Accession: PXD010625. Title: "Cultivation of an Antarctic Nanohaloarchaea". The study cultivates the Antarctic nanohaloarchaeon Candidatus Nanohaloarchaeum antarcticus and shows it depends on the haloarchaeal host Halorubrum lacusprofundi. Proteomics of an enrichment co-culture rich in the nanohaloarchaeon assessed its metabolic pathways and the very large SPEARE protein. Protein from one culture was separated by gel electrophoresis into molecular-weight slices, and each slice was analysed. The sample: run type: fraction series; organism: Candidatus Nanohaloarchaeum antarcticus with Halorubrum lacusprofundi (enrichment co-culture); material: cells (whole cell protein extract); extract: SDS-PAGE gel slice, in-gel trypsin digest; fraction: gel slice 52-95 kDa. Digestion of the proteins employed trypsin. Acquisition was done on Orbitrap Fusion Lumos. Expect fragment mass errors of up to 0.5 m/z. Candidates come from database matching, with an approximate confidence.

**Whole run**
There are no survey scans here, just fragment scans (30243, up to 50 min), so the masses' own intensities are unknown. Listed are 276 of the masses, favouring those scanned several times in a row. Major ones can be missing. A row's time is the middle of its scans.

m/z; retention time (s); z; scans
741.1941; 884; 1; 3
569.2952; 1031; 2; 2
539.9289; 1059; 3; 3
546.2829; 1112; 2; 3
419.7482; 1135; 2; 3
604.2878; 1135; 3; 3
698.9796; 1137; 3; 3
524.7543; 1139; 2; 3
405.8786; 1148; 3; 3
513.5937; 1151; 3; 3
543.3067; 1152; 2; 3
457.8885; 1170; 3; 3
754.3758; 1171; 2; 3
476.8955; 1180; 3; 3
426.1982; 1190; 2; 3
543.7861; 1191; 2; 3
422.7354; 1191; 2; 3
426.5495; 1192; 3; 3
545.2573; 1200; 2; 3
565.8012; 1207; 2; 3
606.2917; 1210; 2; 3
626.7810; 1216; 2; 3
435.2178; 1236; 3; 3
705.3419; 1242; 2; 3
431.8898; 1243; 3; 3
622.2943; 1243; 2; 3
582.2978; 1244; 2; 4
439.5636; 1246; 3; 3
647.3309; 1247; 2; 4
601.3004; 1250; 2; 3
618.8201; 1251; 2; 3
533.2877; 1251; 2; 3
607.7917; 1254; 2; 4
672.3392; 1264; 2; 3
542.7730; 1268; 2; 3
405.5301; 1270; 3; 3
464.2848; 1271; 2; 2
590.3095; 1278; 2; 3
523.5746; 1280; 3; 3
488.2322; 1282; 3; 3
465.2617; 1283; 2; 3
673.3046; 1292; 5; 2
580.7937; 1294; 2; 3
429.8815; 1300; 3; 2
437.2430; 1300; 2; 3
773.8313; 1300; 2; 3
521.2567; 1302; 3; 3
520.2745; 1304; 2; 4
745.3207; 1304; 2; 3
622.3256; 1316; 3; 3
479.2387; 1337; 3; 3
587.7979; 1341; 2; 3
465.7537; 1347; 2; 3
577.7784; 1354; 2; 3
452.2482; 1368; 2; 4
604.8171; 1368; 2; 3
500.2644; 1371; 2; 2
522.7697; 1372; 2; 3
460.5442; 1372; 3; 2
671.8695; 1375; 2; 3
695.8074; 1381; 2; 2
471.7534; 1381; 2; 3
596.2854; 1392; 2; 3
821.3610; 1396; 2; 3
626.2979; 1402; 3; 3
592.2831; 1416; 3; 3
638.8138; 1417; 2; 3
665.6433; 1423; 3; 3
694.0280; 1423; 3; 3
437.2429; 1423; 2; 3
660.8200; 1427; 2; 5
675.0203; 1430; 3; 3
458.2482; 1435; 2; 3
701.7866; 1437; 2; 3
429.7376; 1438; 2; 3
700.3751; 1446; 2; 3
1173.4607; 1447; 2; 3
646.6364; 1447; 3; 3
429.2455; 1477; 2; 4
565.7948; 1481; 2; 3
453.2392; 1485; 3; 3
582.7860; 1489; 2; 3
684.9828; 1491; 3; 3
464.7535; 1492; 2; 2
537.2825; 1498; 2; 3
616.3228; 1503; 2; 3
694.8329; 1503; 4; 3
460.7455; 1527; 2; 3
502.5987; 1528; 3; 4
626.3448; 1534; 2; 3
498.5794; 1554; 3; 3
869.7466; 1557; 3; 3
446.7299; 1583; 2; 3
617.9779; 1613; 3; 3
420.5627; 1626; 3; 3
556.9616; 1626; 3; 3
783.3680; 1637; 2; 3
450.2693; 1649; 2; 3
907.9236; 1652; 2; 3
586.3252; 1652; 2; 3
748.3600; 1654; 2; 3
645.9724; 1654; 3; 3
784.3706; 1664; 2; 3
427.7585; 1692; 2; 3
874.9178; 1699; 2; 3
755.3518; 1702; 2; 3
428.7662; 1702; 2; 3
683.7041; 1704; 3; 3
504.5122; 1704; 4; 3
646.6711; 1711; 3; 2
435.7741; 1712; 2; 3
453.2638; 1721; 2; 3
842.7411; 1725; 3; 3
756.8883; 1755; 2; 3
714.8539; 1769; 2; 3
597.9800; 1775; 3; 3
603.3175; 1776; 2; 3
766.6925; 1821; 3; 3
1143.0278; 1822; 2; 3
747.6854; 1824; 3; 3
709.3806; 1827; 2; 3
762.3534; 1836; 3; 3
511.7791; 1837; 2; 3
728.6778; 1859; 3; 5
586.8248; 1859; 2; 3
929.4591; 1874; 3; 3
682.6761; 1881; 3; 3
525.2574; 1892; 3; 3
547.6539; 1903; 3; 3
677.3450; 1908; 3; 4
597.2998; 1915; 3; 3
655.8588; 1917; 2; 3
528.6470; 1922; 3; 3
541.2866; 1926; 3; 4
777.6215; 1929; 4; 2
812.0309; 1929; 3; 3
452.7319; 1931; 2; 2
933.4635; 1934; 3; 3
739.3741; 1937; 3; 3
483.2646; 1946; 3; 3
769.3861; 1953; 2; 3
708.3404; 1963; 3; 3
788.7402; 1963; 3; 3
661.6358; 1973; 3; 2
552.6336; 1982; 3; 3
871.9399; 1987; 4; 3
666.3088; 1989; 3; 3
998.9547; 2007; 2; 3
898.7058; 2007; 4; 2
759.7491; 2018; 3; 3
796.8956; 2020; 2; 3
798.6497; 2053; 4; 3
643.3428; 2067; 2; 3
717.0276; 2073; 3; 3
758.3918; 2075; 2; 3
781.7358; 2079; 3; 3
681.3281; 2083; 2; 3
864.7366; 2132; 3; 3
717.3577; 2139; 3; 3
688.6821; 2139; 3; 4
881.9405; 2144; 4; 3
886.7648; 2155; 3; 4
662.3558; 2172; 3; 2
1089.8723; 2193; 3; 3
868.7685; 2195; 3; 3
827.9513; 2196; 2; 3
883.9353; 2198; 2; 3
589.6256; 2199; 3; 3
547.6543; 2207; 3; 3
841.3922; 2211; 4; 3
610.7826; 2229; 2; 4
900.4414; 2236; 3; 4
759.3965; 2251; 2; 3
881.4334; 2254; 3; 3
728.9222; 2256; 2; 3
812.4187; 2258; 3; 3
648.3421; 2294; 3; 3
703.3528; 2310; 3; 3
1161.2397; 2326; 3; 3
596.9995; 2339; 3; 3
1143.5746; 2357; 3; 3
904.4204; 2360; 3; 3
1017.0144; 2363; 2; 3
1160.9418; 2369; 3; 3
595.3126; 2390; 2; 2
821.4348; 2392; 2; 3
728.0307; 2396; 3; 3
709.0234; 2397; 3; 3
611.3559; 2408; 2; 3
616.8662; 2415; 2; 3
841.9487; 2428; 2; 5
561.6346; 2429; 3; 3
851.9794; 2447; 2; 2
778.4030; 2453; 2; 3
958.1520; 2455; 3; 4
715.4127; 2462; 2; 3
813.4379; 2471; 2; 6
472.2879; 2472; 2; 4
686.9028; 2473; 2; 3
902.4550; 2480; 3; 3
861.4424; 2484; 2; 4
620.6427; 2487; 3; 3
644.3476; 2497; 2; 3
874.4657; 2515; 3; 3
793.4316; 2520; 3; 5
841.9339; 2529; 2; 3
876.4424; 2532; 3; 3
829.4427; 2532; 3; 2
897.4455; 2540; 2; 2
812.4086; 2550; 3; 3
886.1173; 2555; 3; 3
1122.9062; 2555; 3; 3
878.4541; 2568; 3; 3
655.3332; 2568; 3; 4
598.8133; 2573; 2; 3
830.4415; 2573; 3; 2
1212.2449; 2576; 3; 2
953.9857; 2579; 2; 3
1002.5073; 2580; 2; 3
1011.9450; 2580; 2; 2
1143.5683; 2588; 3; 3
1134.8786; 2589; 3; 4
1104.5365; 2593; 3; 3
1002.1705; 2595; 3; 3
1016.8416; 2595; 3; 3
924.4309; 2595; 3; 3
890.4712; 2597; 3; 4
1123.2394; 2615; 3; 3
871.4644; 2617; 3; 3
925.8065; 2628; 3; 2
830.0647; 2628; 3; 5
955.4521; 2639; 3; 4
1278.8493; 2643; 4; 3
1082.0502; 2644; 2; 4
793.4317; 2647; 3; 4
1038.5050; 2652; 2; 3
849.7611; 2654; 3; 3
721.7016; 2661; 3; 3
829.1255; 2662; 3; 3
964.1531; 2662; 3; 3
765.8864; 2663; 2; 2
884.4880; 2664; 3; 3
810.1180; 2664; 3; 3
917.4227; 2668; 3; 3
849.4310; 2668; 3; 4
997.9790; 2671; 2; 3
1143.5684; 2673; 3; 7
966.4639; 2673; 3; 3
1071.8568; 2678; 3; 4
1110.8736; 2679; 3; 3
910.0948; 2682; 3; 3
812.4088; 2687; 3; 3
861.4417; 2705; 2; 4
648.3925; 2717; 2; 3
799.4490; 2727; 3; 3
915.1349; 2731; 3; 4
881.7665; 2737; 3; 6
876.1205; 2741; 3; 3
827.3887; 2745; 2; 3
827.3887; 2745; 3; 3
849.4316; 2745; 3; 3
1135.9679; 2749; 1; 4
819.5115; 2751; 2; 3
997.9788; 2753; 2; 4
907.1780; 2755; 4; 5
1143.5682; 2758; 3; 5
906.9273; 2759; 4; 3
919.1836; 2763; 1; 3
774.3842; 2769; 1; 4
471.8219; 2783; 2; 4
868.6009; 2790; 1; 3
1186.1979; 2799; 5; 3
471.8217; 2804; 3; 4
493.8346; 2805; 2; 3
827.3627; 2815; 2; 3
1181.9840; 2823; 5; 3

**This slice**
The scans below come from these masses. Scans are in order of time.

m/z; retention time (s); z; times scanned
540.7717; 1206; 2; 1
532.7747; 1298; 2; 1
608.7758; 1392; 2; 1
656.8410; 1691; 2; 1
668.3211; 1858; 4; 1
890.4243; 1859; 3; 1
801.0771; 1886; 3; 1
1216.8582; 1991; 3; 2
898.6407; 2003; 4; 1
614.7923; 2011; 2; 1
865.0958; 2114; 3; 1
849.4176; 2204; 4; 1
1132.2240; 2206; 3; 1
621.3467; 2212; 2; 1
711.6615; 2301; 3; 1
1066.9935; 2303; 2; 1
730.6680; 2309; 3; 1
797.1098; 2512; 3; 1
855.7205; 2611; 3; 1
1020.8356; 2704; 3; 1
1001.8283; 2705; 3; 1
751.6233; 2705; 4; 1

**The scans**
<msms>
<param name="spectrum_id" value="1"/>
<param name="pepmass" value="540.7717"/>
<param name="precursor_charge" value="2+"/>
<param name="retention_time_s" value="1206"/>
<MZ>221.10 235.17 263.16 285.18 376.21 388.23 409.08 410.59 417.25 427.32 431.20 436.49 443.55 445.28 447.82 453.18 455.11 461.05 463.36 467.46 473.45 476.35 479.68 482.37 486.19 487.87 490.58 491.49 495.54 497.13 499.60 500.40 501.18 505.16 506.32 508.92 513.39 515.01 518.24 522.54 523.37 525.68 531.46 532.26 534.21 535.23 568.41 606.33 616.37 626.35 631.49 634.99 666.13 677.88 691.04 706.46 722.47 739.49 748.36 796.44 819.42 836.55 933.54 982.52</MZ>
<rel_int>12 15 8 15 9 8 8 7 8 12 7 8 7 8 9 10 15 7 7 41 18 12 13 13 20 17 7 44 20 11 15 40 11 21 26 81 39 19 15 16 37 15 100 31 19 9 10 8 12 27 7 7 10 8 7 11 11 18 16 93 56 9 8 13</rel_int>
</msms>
Assignment: M(ox)HGLLHSGGR
Posterior probability: 0.99
Close rivals: none in contention
Marked peaks:
376.21	y4
513.39	y5
626.35	y6
739.49	y7
796.44	y8
933.54	y9
467.46	y9 2+
285.18	b2
455.11	b4
568.41	b5
427.32	a4
531.46	prec-H2O 2+

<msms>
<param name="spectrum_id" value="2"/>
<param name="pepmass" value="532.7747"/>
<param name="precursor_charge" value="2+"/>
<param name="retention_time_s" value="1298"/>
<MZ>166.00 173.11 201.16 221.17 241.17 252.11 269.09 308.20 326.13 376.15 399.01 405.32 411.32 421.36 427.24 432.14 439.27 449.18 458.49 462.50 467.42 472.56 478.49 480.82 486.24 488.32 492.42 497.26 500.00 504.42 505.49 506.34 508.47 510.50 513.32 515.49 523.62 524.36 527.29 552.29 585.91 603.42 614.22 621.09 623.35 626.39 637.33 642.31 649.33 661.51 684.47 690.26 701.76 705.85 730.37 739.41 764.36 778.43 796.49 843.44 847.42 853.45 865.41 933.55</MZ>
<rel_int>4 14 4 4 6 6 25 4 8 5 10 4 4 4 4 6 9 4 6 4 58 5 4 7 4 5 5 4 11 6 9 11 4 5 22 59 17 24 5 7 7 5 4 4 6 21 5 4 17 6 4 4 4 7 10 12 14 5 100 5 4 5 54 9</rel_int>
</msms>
Against scan 1, the neutral mass is about 15.99 Da lighter. Recurring here: scan 1's y4, y5, y6, y7, y8, y9 and y9 2+. Moved by the same mass: scan 1's b2 to 269.09, b4 to 439.27, b5 to 552.29.
Assignment: MHGLLHSGGR
Posterior probability: 0.99
Close rivals: none in contention
Marked peaks:
376.15	y4
513.32	y5
626.39	y6
739.41	y7
796.49	y8
399.01	y8 2+
933.55	y9
467.42	y9 2+
269.09	b2
326.13	b3
439.27	b4
552.29	b5
778.43	y8-H2O
308.20	b3-H2O
241.17	a2
411.32	a4
523.62	prec-H2O 2+

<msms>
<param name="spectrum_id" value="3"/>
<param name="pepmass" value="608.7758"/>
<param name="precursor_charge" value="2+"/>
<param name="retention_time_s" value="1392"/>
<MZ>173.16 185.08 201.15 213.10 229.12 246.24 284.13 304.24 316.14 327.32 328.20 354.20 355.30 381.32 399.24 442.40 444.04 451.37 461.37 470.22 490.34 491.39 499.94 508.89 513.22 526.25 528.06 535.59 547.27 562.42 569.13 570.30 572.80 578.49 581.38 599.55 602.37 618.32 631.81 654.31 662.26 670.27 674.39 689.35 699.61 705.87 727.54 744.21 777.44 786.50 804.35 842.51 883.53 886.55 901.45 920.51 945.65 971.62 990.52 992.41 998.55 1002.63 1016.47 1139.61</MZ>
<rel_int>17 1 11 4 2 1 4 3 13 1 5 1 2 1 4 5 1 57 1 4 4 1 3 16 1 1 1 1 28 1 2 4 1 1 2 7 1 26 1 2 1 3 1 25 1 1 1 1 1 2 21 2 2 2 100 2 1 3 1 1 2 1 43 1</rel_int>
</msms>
Assignment: SLDPDAAGGEER
Posterior probability: 0.99
Close rivals: none in contention
Marked peaks:
304.24	y2
490.34	y4
547.27	y5
618.32	y6
689.35	y7
804.35	y8
901.45	y9
451.37	y9 2+
1016.47	y10
508.89	y10 2+
201.15	b2
316.14	b3
670.27	b7
786.50	y8-H2O
883.53	y9-H2O
442.40	y9-H2O 2+
998.55	y10-H2O
499.94	y10-H2O 2+
581.38	b6-H2O
173.16	a2
491.39	y4 isotope

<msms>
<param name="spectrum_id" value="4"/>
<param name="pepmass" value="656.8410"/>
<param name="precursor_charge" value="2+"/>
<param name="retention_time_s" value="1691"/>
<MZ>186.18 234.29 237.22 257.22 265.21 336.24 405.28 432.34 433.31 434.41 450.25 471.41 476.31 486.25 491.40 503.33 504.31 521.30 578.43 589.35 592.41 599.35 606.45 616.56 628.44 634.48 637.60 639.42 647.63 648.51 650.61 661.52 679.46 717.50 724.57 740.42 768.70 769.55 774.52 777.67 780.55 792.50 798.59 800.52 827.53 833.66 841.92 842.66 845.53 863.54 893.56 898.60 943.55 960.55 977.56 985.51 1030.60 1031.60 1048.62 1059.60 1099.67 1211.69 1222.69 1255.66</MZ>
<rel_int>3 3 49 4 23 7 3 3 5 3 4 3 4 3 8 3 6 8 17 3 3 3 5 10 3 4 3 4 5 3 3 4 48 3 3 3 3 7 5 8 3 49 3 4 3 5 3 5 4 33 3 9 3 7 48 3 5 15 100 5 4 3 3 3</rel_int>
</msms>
Assignment: TYANALTSGSLSK
Posterior probability: 0.99
Close rivals: none in contention
Marked peaks:
234.29	y2
491.40	y5
578.43	y6
679.46	y7
792.50	y8
863.54	y9
977.56	y10
1048.62	y11
1211.69	y12
265.21	b2
336.24	b3
450.25	b4
521.30	b5
634.48	b6
774.52	y8-H2O
845.53	y9-H2O
960.55	y10-NH3
1030.60	y11-H2O
1031.60	y11-NH3
433.31	b4-NH3
503.33	b5-H2O
504.31	b5-NH3
717.50	b7-H2O
237.22	a2

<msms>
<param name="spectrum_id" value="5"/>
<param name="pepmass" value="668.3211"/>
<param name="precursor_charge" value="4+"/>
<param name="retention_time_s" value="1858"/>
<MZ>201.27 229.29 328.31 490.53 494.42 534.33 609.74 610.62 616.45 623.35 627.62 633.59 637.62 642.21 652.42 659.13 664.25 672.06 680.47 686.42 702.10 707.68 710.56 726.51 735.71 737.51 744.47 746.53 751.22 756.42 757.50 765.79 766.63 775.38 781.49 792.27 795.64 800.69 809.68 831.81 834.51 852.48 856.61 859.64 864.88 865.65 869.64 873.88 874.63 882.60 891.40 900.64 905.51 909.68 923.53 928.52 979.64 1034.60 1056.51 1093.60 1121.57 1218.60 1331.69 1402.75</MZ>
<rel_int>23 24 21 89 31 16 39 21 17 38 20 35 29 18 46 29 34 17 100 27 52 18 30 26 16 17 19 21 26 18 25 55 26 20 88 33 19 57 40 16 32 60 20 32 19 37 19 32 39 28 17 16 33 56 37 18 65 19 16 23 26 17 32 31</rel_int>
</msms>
Assignment: DLVFPHHENEIAQSEAATGETFAR picked at isotope +1
Posterior probability: 0.99
Close rivals: none in contention
Marked peaks:
494.42	y4
623.35	y5
680.47	y6
781.49	y7
852.48	y8
923.53	y9
726.51	y14 2+
328.31	b3
1218.60	b10
1331.69	b11
1402.75	b12
702.10	b12 2+
765.79	b13 2+
809.68	b14 2+
873.88	b15 2+
909.68	b16 2+
1034.60	y10-H2O
1121.57	y11-H2O
900.64	b16-H2O 2+
201.27	a2

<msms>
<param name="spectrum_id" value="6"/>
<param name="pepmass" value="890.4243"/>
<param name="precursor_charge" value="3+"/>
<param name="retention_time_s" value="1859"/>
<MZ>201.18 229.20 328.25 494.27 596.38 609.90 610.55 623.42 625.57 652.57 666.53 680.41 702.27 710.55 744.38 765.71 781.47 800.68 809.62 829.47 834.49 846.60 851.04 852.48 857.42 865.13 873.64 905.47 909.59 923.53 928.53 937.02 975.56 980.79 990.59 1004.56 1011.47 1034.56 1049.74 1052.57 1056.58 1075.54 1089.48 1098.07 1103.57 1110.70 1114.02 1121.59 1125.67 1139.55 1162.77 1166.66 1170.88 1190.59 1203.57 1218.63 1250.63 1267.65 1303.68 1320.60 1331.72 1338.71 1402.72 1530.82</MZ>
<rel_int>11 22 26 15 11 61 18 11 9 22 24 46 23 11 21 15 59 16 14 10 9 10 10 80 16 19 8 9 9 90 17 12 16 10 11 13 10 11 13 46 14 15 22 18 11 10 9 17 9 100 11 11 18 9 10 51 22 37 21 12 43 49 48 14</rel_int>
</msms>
Assignment: DLVFPHHENEIAQSEAATGETFAR
Posterior probability: 0.99
Close rivals: none in contention
Marked peaks:
494.27	y4
623.42	y5
680.41	y6
781.47	y7
852.48	y8
923.53	y9
1052.57	y10
1139.55	y11
1267.65	y12
1338.71	y13
1049.74	y19 2+
1098.07	y20 2+
229.20	b2
328.25	b3
975.56	b8
1089.48	b9
1218.63	b10
609.90	b10 2+
1331.72	b11
666.53	b11 2+
1402.72	b12
702.27	b12 2+
1530.82	b13
809.62	b14 2+
909.59	b16 2+
834.49	y8-H2O
905.47	y9-H2O
1034.56	y10-H2O
1121.59	y11-H2O
1250.63	y12-NH3
1162.77	y21-H2O 2+
800.68	b14-H2O 2+
865.13	b15-H2O 2+
201.18	a2
1190.59	a10
1303.68	a11

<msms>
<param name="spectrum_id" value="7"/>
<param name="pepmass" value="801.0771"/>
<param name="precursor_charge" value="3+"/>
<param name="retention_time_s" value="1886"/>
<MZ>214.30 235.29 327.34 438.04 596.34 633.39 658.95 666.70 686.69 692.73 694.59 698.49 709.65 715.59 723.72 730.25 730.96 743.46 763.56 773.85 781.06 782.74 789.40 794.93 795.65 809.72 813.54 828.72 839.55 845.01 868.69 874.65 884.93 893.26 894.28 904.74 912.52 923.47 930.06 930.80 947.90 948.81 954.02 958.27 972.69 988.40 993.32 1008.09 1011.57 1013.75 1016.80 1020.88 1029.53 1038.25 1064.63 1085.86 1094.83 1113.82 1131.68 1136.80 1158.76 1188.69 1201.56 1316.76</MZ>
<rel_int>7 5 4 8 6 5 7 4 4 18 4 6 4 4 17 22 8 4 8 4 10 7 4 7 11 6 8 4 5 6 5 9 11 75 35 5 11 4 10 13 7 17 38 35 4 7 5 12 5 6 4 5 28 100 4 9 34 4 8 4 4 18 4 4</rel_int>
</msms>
Assignment: GGVIC(cam)EPKDLTQNDLESLTRR
Posterior probability: 0.99
Close rivals: none in contention
Marked peaks:
874.65	y7
723.72	y12 2+
781.06	y13 2+
845.01	y14 2+
893.26	y15 2+
958.27	y16 2+
1038.25	y17 2+
692.73	y17 3+
1094.83	y18 2+
730.25	y18 3+
214.30	b3
327.34	b4
743.46	y6-H2O

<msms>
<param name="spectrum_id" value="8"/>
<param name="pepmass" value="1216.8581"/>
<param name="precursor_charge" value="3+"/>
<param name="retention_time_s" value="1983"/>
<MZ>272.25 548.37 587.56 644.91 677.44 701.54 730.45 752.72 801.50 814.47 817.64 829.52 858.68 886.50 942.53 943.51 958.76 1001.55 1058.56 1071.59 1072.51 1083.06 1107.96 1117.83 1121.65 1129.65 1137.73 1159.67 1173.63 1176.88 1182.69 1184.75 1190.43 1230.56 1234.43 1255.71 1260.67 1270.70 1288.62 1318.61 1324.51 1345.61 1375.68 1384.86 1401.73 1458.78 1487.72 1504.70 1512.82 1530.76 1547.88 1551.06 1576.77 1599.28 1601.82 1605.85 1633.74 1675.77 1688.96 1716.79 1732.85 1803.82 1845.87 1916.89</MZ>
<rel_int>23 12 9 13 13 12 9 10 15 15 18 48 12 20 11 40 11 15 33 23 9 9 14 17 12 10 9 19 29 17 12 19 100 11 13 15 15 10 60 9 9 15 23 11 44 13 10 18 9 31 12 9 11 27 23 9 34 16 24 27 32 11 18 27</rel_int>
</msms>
Assignment: not identified

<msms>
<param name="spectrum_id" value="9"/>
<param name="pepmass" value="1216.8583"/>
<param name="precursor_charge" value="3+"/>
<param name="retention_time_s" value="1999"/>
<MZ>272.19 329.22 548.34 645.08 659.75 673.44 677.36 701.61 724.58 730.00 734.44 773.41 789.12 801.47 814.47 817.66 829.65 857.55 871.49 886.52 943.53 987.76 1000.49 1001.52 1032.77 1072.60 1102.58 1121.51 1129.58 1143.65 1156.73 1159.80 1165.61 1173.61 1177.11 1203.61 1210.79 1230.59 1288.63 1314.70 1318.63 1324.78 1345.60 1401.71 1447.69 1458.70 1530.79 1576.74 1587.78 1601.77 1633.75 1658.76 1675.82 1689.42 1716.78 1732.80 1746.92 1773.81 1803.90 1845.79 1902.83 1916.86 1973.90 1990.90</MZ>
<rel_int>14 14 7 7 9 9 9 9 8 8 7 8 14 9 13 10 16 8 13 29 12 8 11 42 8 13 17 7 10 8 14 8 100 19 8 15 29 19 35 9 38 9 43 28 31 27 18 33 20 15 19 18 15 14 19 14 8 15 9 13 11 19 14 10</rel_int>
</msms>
Assignment: not identified

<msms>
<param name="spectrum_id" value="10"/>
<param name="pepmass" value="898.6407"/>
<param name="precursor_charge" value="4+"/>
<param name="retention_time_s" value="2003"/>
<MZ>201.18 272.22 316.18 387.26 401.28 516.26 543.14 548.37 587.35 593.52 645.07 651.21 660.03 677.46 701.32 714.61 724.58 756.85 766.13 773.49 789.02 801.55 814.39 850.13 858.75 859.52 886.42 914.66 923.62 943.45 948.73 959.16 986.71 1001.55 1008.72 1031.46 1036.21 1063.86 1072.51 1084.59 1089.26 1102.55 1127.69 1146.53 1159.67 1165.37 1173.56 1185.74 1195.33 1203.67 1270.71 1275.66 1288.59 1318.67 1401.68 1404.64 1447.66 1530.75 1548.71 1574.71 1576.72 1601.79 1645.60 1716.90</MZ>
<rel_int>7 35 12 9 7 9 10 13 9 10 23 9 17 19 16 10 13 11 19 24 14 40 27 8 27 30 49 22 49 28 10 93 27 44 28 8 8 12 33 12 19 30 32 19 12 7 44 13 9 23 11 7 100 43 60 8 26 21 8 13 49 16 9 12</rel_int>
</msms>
Assignment: TADDDRVIDTTDEEVAEDAEIDTEEHEFEPR
Posterior probability: 0.99
Close rivals: none in contention
Marked peaks:
272.22	y2
401.28	y3
201.18	y3 2+
548.37	y4
677.46	y5
814.39	y6
943.45	y7
1072.51	y8
1173.56	y9
587.35	y9 2+
1288.59	y10
645.07	y10 2+
1401.68	y11
701.32	y11 2+
1530.75	y12
766.13	y12 2+
1601.79	y13
801.55	y13 2+
1716.90	y14
923.62	y15 2+
959.16	y16 2+
1008.72	y17 2+
1195.33	y20 2+
773.49	b7
387.26	b7 2+
886.42	b8
1001.55	b9
1102.55	b10
1203.67	b11
1318.67	b12
660.03	b12 2+
1447.66	b13
724.58	b13 2+
1576.72	b14
789.02	b14 2+
1031.46	b19 2+
850.13	y14-H2O 2+
914.66	y15-H2O 2+
1084.59	b10-H2O
1548.71	a14

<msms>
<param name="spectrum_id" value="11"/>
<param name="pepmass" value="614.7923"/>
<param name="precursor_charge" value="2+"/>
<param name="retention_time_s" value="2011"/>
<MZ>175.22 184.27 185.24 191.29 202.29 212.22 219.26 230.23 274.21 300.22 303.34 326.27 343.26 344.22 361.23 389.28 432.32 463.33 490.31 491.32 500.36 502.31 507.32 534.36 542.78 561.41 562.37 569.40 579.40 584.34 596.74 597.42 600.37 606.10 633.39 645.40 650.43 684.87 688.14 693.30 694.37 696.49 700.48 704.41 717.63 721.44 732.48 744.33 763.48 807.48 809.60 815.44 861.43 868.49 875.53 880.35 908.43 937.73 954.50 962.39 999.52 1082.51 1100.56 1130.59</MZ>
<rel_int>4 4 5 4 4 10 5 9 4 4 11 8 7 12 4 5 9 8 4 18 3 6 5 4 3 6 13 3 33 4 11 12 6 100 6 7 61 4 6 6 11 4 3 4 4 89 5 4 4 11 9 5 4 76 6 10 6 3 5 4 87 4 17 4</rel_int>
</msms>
Assignment: QTMFAAFEQR
Posterior probability: 0.99
Close rivals: none in contention
Marked peaks:
175.22	y1
303.34	y2
432.32	y3
650.43	y5
721.44	y6
868.49	y7
999.52	y8
500.36	y8 2+
1100.56	y9
230.23	b2
361.23	b3
704.41	y6-NH3
1082.51	y9-H2O
212.22	b2-H2O
343.26	b3-H2O
344.22	b3-NH3
490.31	b4-H2O
491.32	b4-NH3
908.43	b8-H2O
202.29	a2
562.37	b5-NH3 or y4-NH3
579.40	y4 or b5
606.10	prec-H2O 2+

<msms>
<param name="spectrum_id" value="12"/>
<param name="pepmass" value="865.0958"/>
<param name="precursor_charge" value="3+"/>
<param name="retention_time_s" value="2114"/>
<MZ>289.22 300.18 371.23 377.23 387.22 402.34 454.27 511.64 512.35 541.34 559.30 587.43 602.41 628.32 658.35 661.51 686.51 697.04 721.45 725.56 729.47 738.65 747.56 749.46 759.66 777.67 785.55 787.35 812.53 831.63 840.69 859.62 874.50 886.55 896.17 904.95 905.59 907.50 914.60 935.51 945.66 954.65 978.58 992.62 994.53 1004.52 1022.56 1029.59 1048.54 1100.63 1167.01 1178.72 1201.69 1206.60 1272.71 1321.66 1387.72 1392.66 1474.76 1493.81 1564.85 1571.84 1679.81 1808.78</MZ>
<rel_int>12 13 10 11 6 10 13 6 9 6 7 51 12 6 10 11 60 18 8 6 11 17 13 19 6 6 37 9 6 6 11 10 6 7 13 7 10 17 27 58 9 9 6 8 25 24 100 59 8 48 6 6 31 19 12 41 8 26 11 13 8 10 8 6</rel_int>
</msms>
Assignment: YGRPQFWSPSDATADEVVGQIAAK
Posterior probability: 0.99
Close rivals: none in contention
Marked peaks:
289.22	y3
402.34	y4
587.43	y6
686.51	y7
785.55	y8
914.60	y9
1029.59	y10
1100.63	y11
1201.69	y12
1272.71	y13
1387.72	y14
1474.76	y15
1571.84	y16
377.23	b3
602.41	b5
749.46	b6
935.51	b7
1022.56	b8
1206.60	b10
1321.66	b11
661.51	b11 2+
1392.66	b12
697.04	b12 2+
1493.81	b13
747.56	b13 2+
1564.85	b14
1679.81	b15
840.69	b15 2+
1808.78	b16
904.95	b16 2+
954.65	b17 2+
777.67	y16-H2O 2+
831.63	b15-H2O 2+
896.17	b16-H2O 2+
945.66	b17-H2O 2+
721.45	a6
907.50	a7
994.53	a8

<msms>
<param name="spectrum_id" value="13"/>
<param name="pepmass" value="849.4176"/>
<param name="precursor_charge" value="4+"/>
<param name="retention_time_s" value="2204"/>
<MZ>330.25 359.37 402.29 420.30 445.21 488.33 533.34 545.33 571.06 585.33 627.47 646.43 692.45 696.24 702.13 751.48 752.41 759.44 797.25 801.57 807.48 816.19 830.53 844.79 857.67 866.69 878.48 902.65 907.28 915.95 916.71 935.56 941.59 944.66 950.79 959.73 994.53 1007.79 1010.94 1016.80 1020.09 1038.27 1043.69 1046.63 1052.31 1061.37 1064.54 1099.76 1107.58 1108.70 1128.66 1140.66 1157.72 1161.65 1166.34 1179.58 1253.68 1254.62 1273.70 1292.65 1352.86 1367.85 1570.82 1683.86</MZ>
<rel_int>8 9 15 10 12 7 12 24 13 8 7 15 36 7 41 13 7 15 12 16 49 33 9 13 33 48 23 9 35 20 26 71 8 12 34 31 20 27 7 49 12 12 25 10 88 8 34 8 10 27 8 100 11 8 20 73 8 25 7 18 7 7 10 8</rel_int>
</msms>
Assignment: NPAHILIADDADRVETVSNALDEGADFGELAR
Posterior probability: 0.99
Close rivals: none in contention
Marked peaks:
359.37	y3
488.33	y4
545.33	y5
692.45	y6
807.48	y7
878.48	y8
935.56	y9
1064.54	y10
1179.58	y11
1292.65	y12
1038.27	y29 3+
420.30	b4
533.34	b5
646.43	b6
759.44	b7
830.53	b8
751.48	b14 2+
816.19	b15 2+
866.69	b16 2+
915.95	b17 2+
959.73	b18 2+
1016.80	b19 2+
1052.31	b20 2+
1108.70	b21 2+
1166.34	b22 2+
1046.63	y10-H2O
1161.65	y11-H2O
402.29	b4-H2O
907.28	b17-H2O 2+
1007.79	b19-H2O 2+
1099.76	b21-H2O 2+
702.13	b13 2+ or b20 3+
950.79	b27 3+ or b18-H2O 2+

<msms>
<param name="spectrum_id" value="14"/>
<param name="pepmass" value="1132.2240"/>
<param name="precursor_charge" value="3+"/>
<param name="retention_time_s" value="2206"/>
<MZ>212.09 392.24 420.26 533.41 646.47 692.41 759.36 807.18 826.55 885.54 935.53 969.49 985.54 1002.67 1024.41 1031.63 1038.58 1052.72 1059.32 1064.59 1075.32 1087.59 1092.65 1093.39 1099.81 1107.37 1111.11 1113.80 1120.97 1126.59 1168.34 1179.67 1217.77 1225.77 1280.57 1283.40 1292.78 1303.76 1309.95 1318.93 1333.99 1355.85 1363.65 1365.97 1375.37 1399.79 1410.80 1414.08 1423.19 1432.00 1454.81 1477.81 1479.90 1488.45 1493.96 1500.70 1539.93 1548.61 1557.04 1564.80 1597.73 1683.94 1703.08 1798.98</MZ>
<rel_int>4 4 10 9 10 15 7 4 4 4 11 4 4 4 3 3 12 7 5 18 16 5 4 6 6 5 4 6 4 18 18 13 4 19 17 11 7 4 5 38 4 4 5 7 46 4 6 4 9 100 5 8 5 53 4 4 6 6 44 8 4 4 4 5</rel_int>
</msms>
The same neutral mass as scan 13, in a different charge state and at about the same time. Shared peaks include scan 13's b5, b6, y6, y9, y10, y11, y12 and y29 3+.
Assignment: NPAHILIADDADRVETVSNALDEGADFGELAR
Posterior probability: 0.99
Close rivals: none in contention
Marked peaks:
692.41	y6
935.53	y9
1064.59	y10
1179.67	y11
1292.78	y12
1363.65	y13
1477.81	y14
1564.80	y15
1075.32	y20 2+
1168.34	y22 2+
1225.77	y23 2+
1283.40	y24 2+
1318.93	y25 2+
1375.37	y26 2+
1432.00	y27 2+
1488.45	y28 2+
1557.04	y29 2+
1038.58	y29 3+
212.09	b2
420.26	b4
533.41	b5
646.47	b6
1099.81	b21-H2O 2+
392.24	a4
1423.19	y27-NH3 2+ or y27-H2O 2+
1126.59	prec-H2O 3+

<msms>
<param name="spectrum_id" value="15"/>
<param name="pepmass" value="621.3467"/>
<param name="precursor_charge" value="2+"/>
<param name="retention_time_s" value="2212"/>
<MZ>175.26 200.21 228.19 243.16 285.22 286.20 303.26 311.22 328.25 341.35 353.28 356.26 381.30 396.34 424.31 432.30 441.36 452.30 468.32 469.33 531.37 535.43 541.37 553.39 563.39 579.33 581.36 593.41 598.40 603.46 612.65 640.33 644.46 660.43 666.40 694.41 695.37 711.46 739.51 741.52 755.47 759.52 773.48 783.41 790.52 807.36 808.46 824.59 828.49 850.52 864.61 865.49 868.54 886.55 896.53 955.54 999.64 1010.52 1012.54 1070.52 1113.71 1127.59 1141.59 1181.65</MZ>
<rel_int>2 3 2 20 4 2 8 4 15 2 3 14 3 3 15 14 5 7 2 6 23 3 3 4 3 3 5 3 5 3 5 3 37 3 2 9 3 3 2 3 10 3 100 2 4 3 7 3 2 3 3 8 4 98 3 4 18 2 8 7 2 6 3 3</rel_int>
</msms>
Assignment: AGNLLELVEQR
Posterior probability: 0.99
Close rivals: none in contention
Marked peaks:
175.26	y1
303.26	y2
432.30	y3
531.37	y4
644.46	y5
773.48	y6
886.55	y7
999.64	y8
1113.71	y9
243.16	b3
356.26	b4
469.33	b5
598.40	b6
711.46	b7
285.22	y2-H2O
755.47	y6-H2O
868.54	y7-H2O
452.30	b5-NH3
581.36	b6-NH3
694.41	b7-NH3
328.25	a4
441.36	a5
695.37	b7-NH3 isotope

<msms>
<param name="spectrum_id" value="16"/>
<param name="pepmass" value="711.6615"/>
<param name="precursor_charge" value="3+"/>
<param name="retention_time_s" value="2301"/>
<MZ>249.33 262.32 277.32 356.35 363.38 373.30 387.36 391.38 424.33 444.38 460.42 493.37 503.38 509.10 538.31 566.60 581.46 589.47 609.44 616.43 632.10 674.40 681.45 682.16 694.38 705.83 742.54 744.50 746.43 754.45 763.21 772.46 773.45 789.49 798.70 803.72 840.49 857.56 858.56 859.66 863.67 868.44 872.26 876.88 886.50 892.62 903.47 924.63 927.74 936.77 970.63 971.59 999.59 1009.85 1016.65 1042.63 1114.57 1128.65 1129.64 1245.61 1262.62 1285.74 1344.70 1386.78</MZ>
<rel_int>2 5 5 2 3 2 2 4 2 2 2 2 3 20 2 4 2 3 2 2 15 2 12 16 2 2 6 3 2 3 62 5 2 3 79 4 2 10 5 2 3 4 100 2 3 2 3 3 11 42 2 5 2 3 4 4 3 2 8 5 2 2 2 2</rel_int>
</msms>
Assignment: GGFEFAYVMDNLAEERER
Posterior probability: 0.99
Close rivals: none in contention
Marked peaks:
460.42	y3
589.47	y4
789.49	y6
1016.65	y8
566.60	y9 2+
1262.62	y10
632.10	y10 2+
681.45	y11 2+
763.21	y12 2+
798.70	y13 2+
872.26	y14 2+
936.77	y15 2+
262.32	b3
391.38	b4
609.44	b6
1344.70	b12
927.74	y15-H2O 2+
581.46	a6
744.50	a7
509.10	y8 2+ or y12 3+

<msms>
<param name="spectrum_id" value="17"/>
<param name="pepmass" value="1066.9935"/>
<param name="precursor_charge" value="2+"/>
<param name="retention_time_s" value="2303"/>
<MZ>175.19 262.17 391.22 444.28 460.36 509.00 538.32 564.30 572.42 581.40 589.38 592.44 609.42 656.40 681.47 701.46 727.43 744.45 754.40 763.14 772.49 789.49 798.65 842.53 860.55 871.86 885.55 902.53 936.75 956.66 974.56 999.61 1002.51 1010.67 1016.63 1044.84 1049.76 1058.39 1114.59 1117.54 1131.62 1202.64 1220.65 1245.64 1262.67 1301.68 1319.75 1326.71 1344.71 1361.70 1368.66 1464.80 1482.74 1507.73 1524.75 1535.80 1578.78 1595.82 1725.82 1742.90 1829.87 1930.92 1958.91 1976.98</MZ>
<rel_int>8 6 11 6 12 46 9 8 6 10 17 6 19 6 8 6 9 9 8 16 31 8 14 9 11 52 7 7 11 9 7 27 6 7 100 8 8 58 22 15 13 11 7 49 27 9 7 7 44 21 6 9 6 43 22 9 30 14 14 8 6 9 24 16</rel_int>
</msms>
Same neutral mass as scan 16, at another charge and at about the same time. The peaks in common include scan 16's y6, y8, y10, y11 2+, y12 2+, y13 2+, y14 2+ and y15 2+.
Assignment: GGFEFAYVMDNLAEERER
Posterior probability: 0.99
Close rivals: none in contention
Marked peaks:
175.19	y1
460.36	y3
589.38	y4
789.49	y6
902.53	y7
1016.63	y8
1131.62	y9
1262.67	y10
1361.70	y11
681.47	y11 2+
1524.75	y12
763.14	y12 2+
1595.82	y13
798.65	y13 2+
1742.90	y14
871.86	y14 2+
936.75	y15 2+
262.17	b3
391.22	b4
538.32	b5
609.42	b6
772.49	b7
1002.51	b9
1117.54	b10
1344.71	b12
1829.87	b16
1958.91	b17
572.42	y4-NH3
701.46	y5-NH3
885.55	y7-NH3
999.61	y8-NH3
1114.59	y9-NH3
1245.64	y10-NH3
1507.73	y12-NH3
1578.78	y13-NH3
1725.82	y14-NH3
754.40	b7-H2O
1326.71	b12-H2O
581.40	a6
744.45	a7
974.56	a9
1930.92	a17
1058.39	prec-H2O 2+

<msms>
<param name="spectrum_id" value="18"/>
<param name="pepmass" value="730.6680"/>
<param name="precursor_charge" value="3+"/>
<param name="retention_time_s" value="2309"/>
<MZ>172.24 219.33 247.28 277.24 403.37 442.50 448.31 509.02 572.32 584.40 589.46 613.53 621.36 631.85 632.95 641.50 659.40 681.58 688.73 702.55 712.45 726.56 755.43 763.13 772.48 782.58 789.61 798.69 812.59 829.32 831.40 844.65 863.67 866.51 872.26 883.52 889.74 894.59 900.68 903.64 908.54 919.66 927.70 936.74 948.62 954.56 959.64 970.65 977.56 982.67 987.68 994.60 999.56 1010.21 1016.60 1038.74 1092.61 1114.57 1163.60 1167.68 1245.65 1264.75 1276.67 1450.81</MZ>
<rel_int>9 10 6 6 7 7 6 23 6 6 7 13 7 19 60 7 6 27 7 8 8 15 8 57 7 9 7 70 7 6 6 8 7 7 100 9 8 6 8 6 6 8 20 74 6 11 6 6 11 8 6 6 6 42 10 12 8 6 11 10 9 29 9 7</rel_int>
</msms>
Relative to scan 17, the neutral mass is about 57.01 Da heavier. The peaks in common include that scan's y4, y8, y11 2+, y12 2+, y13 2+, y14 2+ and y15 2+. Moved by the same mass: scan 17's b4 to 448.31, b7 to 829.32.
Assignment: (cam)-GGFEFAYVMDNLAEERER
Posterior probability: 0.65
Close rivals: none in contention
Marked peaks:
589.46	y4
1016.60	y8
631.85	y10 2+
681.58	y11 2+
763.13	y12 2+
798.69	y13 2+
872.26	y14 2+
936.74	y15 2+
1010.21	y16 2+
1038.74	y17 2+
172.24	b2
448.31	b4
829.32	b7
572.32	y4-NH3
772.48	y6-NH3
1114.57	y9-NH3
1245.65	y10-NH3
927.70	y15-H2O 2+
509.02	y8 2+ or y12 3+

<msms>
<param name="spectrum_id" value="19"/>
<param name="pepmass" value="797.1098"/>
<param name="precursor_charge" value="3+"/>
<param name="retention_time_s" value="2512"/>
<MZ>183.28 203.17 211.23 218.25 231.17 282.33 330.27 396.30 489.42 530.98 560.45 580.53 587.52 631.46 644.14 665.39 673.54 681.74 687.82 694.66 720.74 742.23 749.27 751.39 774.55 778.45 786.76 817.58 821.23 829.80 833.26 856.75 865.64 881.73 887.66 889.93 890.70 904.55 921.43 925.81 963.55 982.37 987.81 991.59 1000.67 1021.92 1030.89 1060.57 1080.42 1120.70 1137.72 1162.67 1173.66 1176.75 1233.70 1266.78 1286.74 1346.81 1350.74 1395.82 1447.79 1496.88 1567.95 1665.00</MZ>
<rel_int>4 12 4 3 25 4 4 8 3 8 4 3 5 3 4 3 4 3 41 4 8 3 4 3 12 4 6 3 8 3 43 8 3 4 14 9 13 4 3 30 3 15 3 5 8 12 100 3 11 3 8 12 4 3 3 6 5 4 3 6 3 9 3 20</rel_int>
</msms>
Assignment: VMVPLANPATEEHLITLASAIAK
Posterior probability: 0.99
Close rivals: none in contention
Marked peaks:
218.25	y2
489.42	y5
673.54	y7
774.55	y8
887.66	y9
1000.67	y10
1137.72	y11
1266.78	y12
1395.82	y13
1496.88	y14
1567.95	y15
1665.00	y16
833.26	y16 2+
889.93	y17 2+
925.81	y18 2+
982.37	y19 2+
1030.89	y20 2+
687.82	y20 3+
1080.42	y21 2+
231.17	b2
330.27	b3
1120.70	y11-NH3
203.17	a2

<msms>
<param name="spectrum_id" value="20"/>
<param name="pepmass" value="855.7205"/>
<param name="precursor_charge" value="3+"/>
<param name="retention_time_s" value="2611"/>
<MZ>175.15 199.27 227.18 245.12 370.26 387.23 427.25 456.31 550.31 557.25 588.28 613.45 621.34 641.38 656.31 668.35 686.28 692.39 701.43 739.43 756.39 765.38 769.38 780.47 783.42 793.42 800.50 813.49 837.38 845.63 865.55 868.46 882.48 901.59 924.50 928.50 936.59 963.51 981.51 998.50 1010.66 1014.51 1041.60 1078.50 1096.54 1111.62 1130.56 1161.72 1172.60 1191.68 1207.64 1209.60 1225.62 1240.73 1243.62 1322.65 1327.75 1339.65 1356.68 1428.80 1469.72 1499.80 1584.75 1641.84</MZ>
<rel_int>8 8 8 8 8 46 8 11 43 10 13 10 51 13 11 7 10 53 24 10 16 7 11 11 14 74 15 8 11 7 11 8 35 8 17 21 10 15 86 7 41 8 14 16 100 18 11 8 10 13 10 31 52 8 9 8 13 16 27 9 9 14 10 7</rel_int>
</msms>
Assignment: LINDPDDVVDEMLDGMTAAYPDR
Posterior probability: 0.99
Close rivals: none in contention
Marked peaks:
175.15	y1
387.23	y3
550.31	y4
621.34	y5
692.39	y6
793.42	y7
924.50	y8
1209.60	y11
227.18	b2
456.31	b4
668.35	b6
783.42	b7
882.48	b8
1225.62	b11
613.45	b11 2+
1356.68	b12
1641.84	b15
370.26	y3-NH3
1322.65	y12-H2O
765.38	b7-H2O
1207.64	b11-H2O
1339.65	b12-NH3
928.50	b17-H2O 2+
199.27	a2
963.51	b9-H2O or y9-H2O
981.51	y9 or b9
1078.50	y10-H2O or b10-H2O
1096.54	y10 or b10
1469.72	y13 or b13
1584.75	y14 or b14

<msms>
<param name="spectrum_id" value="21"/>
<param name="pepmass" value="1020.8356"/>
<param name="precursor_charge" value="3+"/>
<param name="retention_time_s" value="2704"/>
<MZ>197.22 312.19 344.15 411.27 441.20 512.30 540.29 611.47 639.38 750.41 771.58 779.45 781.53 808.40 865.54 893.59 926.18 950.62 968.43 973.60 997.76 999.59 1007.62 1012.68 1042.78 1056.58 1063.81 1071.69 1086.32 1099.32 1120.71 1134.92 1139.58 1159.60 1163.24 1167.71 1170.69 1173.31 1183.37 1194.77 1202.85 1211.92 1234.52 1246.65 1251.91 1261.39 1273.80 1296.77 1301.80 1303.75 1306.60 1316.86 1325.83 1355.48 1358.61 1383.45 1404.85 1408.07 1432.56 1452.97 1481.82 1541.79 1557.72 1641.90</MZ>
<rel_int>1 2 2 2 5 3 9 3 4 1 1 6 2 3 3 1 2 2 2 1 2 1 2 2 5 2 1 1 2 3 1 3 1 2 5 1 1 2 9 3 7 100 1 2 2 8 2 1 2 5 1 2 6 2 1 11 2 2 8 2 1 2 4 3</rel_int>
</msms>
Assignment: VPVDEVPGAIANLIDSFAAERDE(cam)GESFR
Posterior probability: 0.15
Close rivals: VPVDEVPGAIANLIDSFAAERDEGE(cam)SFR (prob. 0.15); VPVDEVPGAIANLIDSFAAERD(cam)EGESFR (prob. 0.05)
Marked peaks, assuming the first:
781.53	y6
1557.72	y13
779.45	y13 2+
1042.78	y18 2+
1099.32	y19 2+
1134.92	y20 2+
1163.24	y21 2+
1211.92	y22 2+
808.40	y22 3+
1261.39	y23 2+
1325.83	y24 2+
1383.45	y25 2+
540.29	b5
639.38	b6
512.30	a5

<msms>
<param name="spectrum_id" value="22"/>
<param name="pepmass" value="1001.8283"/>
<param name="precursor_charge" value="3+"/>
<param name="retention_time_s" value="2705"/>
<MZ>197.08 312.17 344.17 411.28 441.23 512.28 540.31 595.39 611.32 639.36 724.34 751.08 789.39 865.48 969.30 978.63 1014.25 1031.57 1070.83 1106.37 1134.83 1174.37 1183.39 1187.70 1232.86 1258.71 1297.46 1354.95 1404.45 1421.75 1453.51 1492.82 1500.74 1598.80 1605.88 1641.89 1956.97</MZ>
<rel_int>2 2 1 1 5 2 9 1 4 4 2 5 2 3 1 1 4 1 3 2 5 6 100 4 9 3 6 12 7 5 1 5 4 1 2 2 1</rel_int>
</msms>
Assignment: VPVDEVPGAIANLIDSFAAERDEGESFR
Posterior probability: 0.90
Close rivals: none in contention
Marked peaks:
595.39	y5
724.34	y6
1500.74	y13
1014.25	y18 2+
1070.83	y19 2+
1134.83	y21 2+
1183.39	y22 2+
1232.86	y23 2+
1297.46	y24 2+
1354.95	y25 2+
1404.45	y26 2+
197.08	b2
411.28	b4
540.31	b5
639.36	b6
1258.71	b13-NH3
512.28	a5
611.32	a6

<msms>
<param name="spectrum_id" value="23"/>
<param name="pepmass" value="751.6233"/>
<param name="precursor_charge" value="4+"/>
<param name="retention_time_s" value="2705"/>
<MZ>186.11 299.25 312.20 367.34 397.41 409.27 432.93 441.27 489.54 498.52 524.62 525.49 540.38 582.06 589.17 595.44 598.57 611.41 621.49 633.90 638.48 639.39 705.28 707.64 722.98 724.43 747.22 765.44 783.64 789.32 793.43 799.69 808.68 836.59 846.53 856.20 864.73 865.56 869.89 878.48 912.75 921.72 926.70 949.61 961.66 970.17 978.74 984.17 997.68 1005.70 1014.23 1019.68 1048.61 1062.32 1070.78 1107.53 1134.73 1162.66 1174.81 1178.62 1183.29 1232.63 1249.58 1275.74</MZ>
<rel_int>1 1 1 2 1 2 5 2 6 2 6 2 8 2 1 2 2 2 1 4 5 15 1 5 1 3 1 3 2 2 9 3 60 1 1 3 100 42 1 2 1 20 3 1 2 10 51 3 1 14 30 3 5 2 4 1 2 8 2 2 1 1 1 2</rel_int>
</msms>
The same neutral mass as scan 22, at another charge and at about the same time. Shared peaks include scan 22's b5, b6, y5, y6, y18 2+ and y19 2+.
Assignment: VPVDEVPGAIANLIDSFAAERDEGESFR
Posterior probability: 0.98
Close rivals: none in contention
Marked peaks:
595.44	y5
724.43	y6
633.90	y11 2+
808.68	y14 2+
864.73	y15 2+
921.72	y16 2+
978.74	y17 2+
1014.23	y18 2+
1070.78	y19 2+
540.38	b5
639.39	b6
793.43	b8
1048.61	b11
1162.66	b12
638.48	b13 2+
970.17	y17-NH3 2+
765.44	a8

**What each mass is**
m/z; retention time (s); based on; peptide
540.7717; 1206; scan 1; M(ox)HGLLHSGGR
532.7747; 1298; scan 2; MHGLLHSGGR
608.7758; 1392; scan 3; SLDPDAAGGEER
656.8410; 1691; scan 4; TYANALTSGSLSK
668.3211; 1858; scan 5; DLVFPHHENEIAQSEAATGETFAR picked at isotope +1
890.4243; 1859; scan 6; DLVFPHHENEIAQSEAATGETFAR
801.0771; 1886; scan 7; GGVIC(cam)EPKDLTQNDLESLTRR
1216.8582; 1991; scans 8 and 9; not assigned
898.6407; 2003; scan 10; TADDDRVIDTTDEEVAEDAEIDTEEHEFEPR
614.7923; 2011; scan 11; QTMFAAFEQR
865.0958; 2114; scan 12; YGRPQFWSPSDATADEVVGQIAAK
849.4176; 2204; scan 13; NPAHILIADDADRVETVSNALDEGADFGELAR
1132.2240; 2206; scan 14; NPAHILIADDADRVETVSNALDEGADFGELAR
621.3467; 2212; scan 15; AGNLLELVEQR
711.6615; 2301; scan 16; GGFEFAYVMDNLAEERER
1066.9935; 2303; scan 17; GGFEFAYVMDNLAEERER
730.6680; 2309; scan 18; (cam)-GGFEFAYVMDNLAEERER (uncertain)
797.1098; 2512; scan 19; VMVPLANPATEEHLITLASAIAK
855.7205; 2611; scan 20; LINDPDDVVDEMLDGMTAAYPDR
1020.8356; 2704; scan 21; VPVDEVPGAIANLIDSFAAERDE(cam)GESFR (only a guess)
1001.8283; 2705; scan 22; VPVDEVPGAIANLIDSFAAERDEGESFR
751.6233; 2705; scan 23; VPVDEVPGAIANLIDSFAAERDEGESFR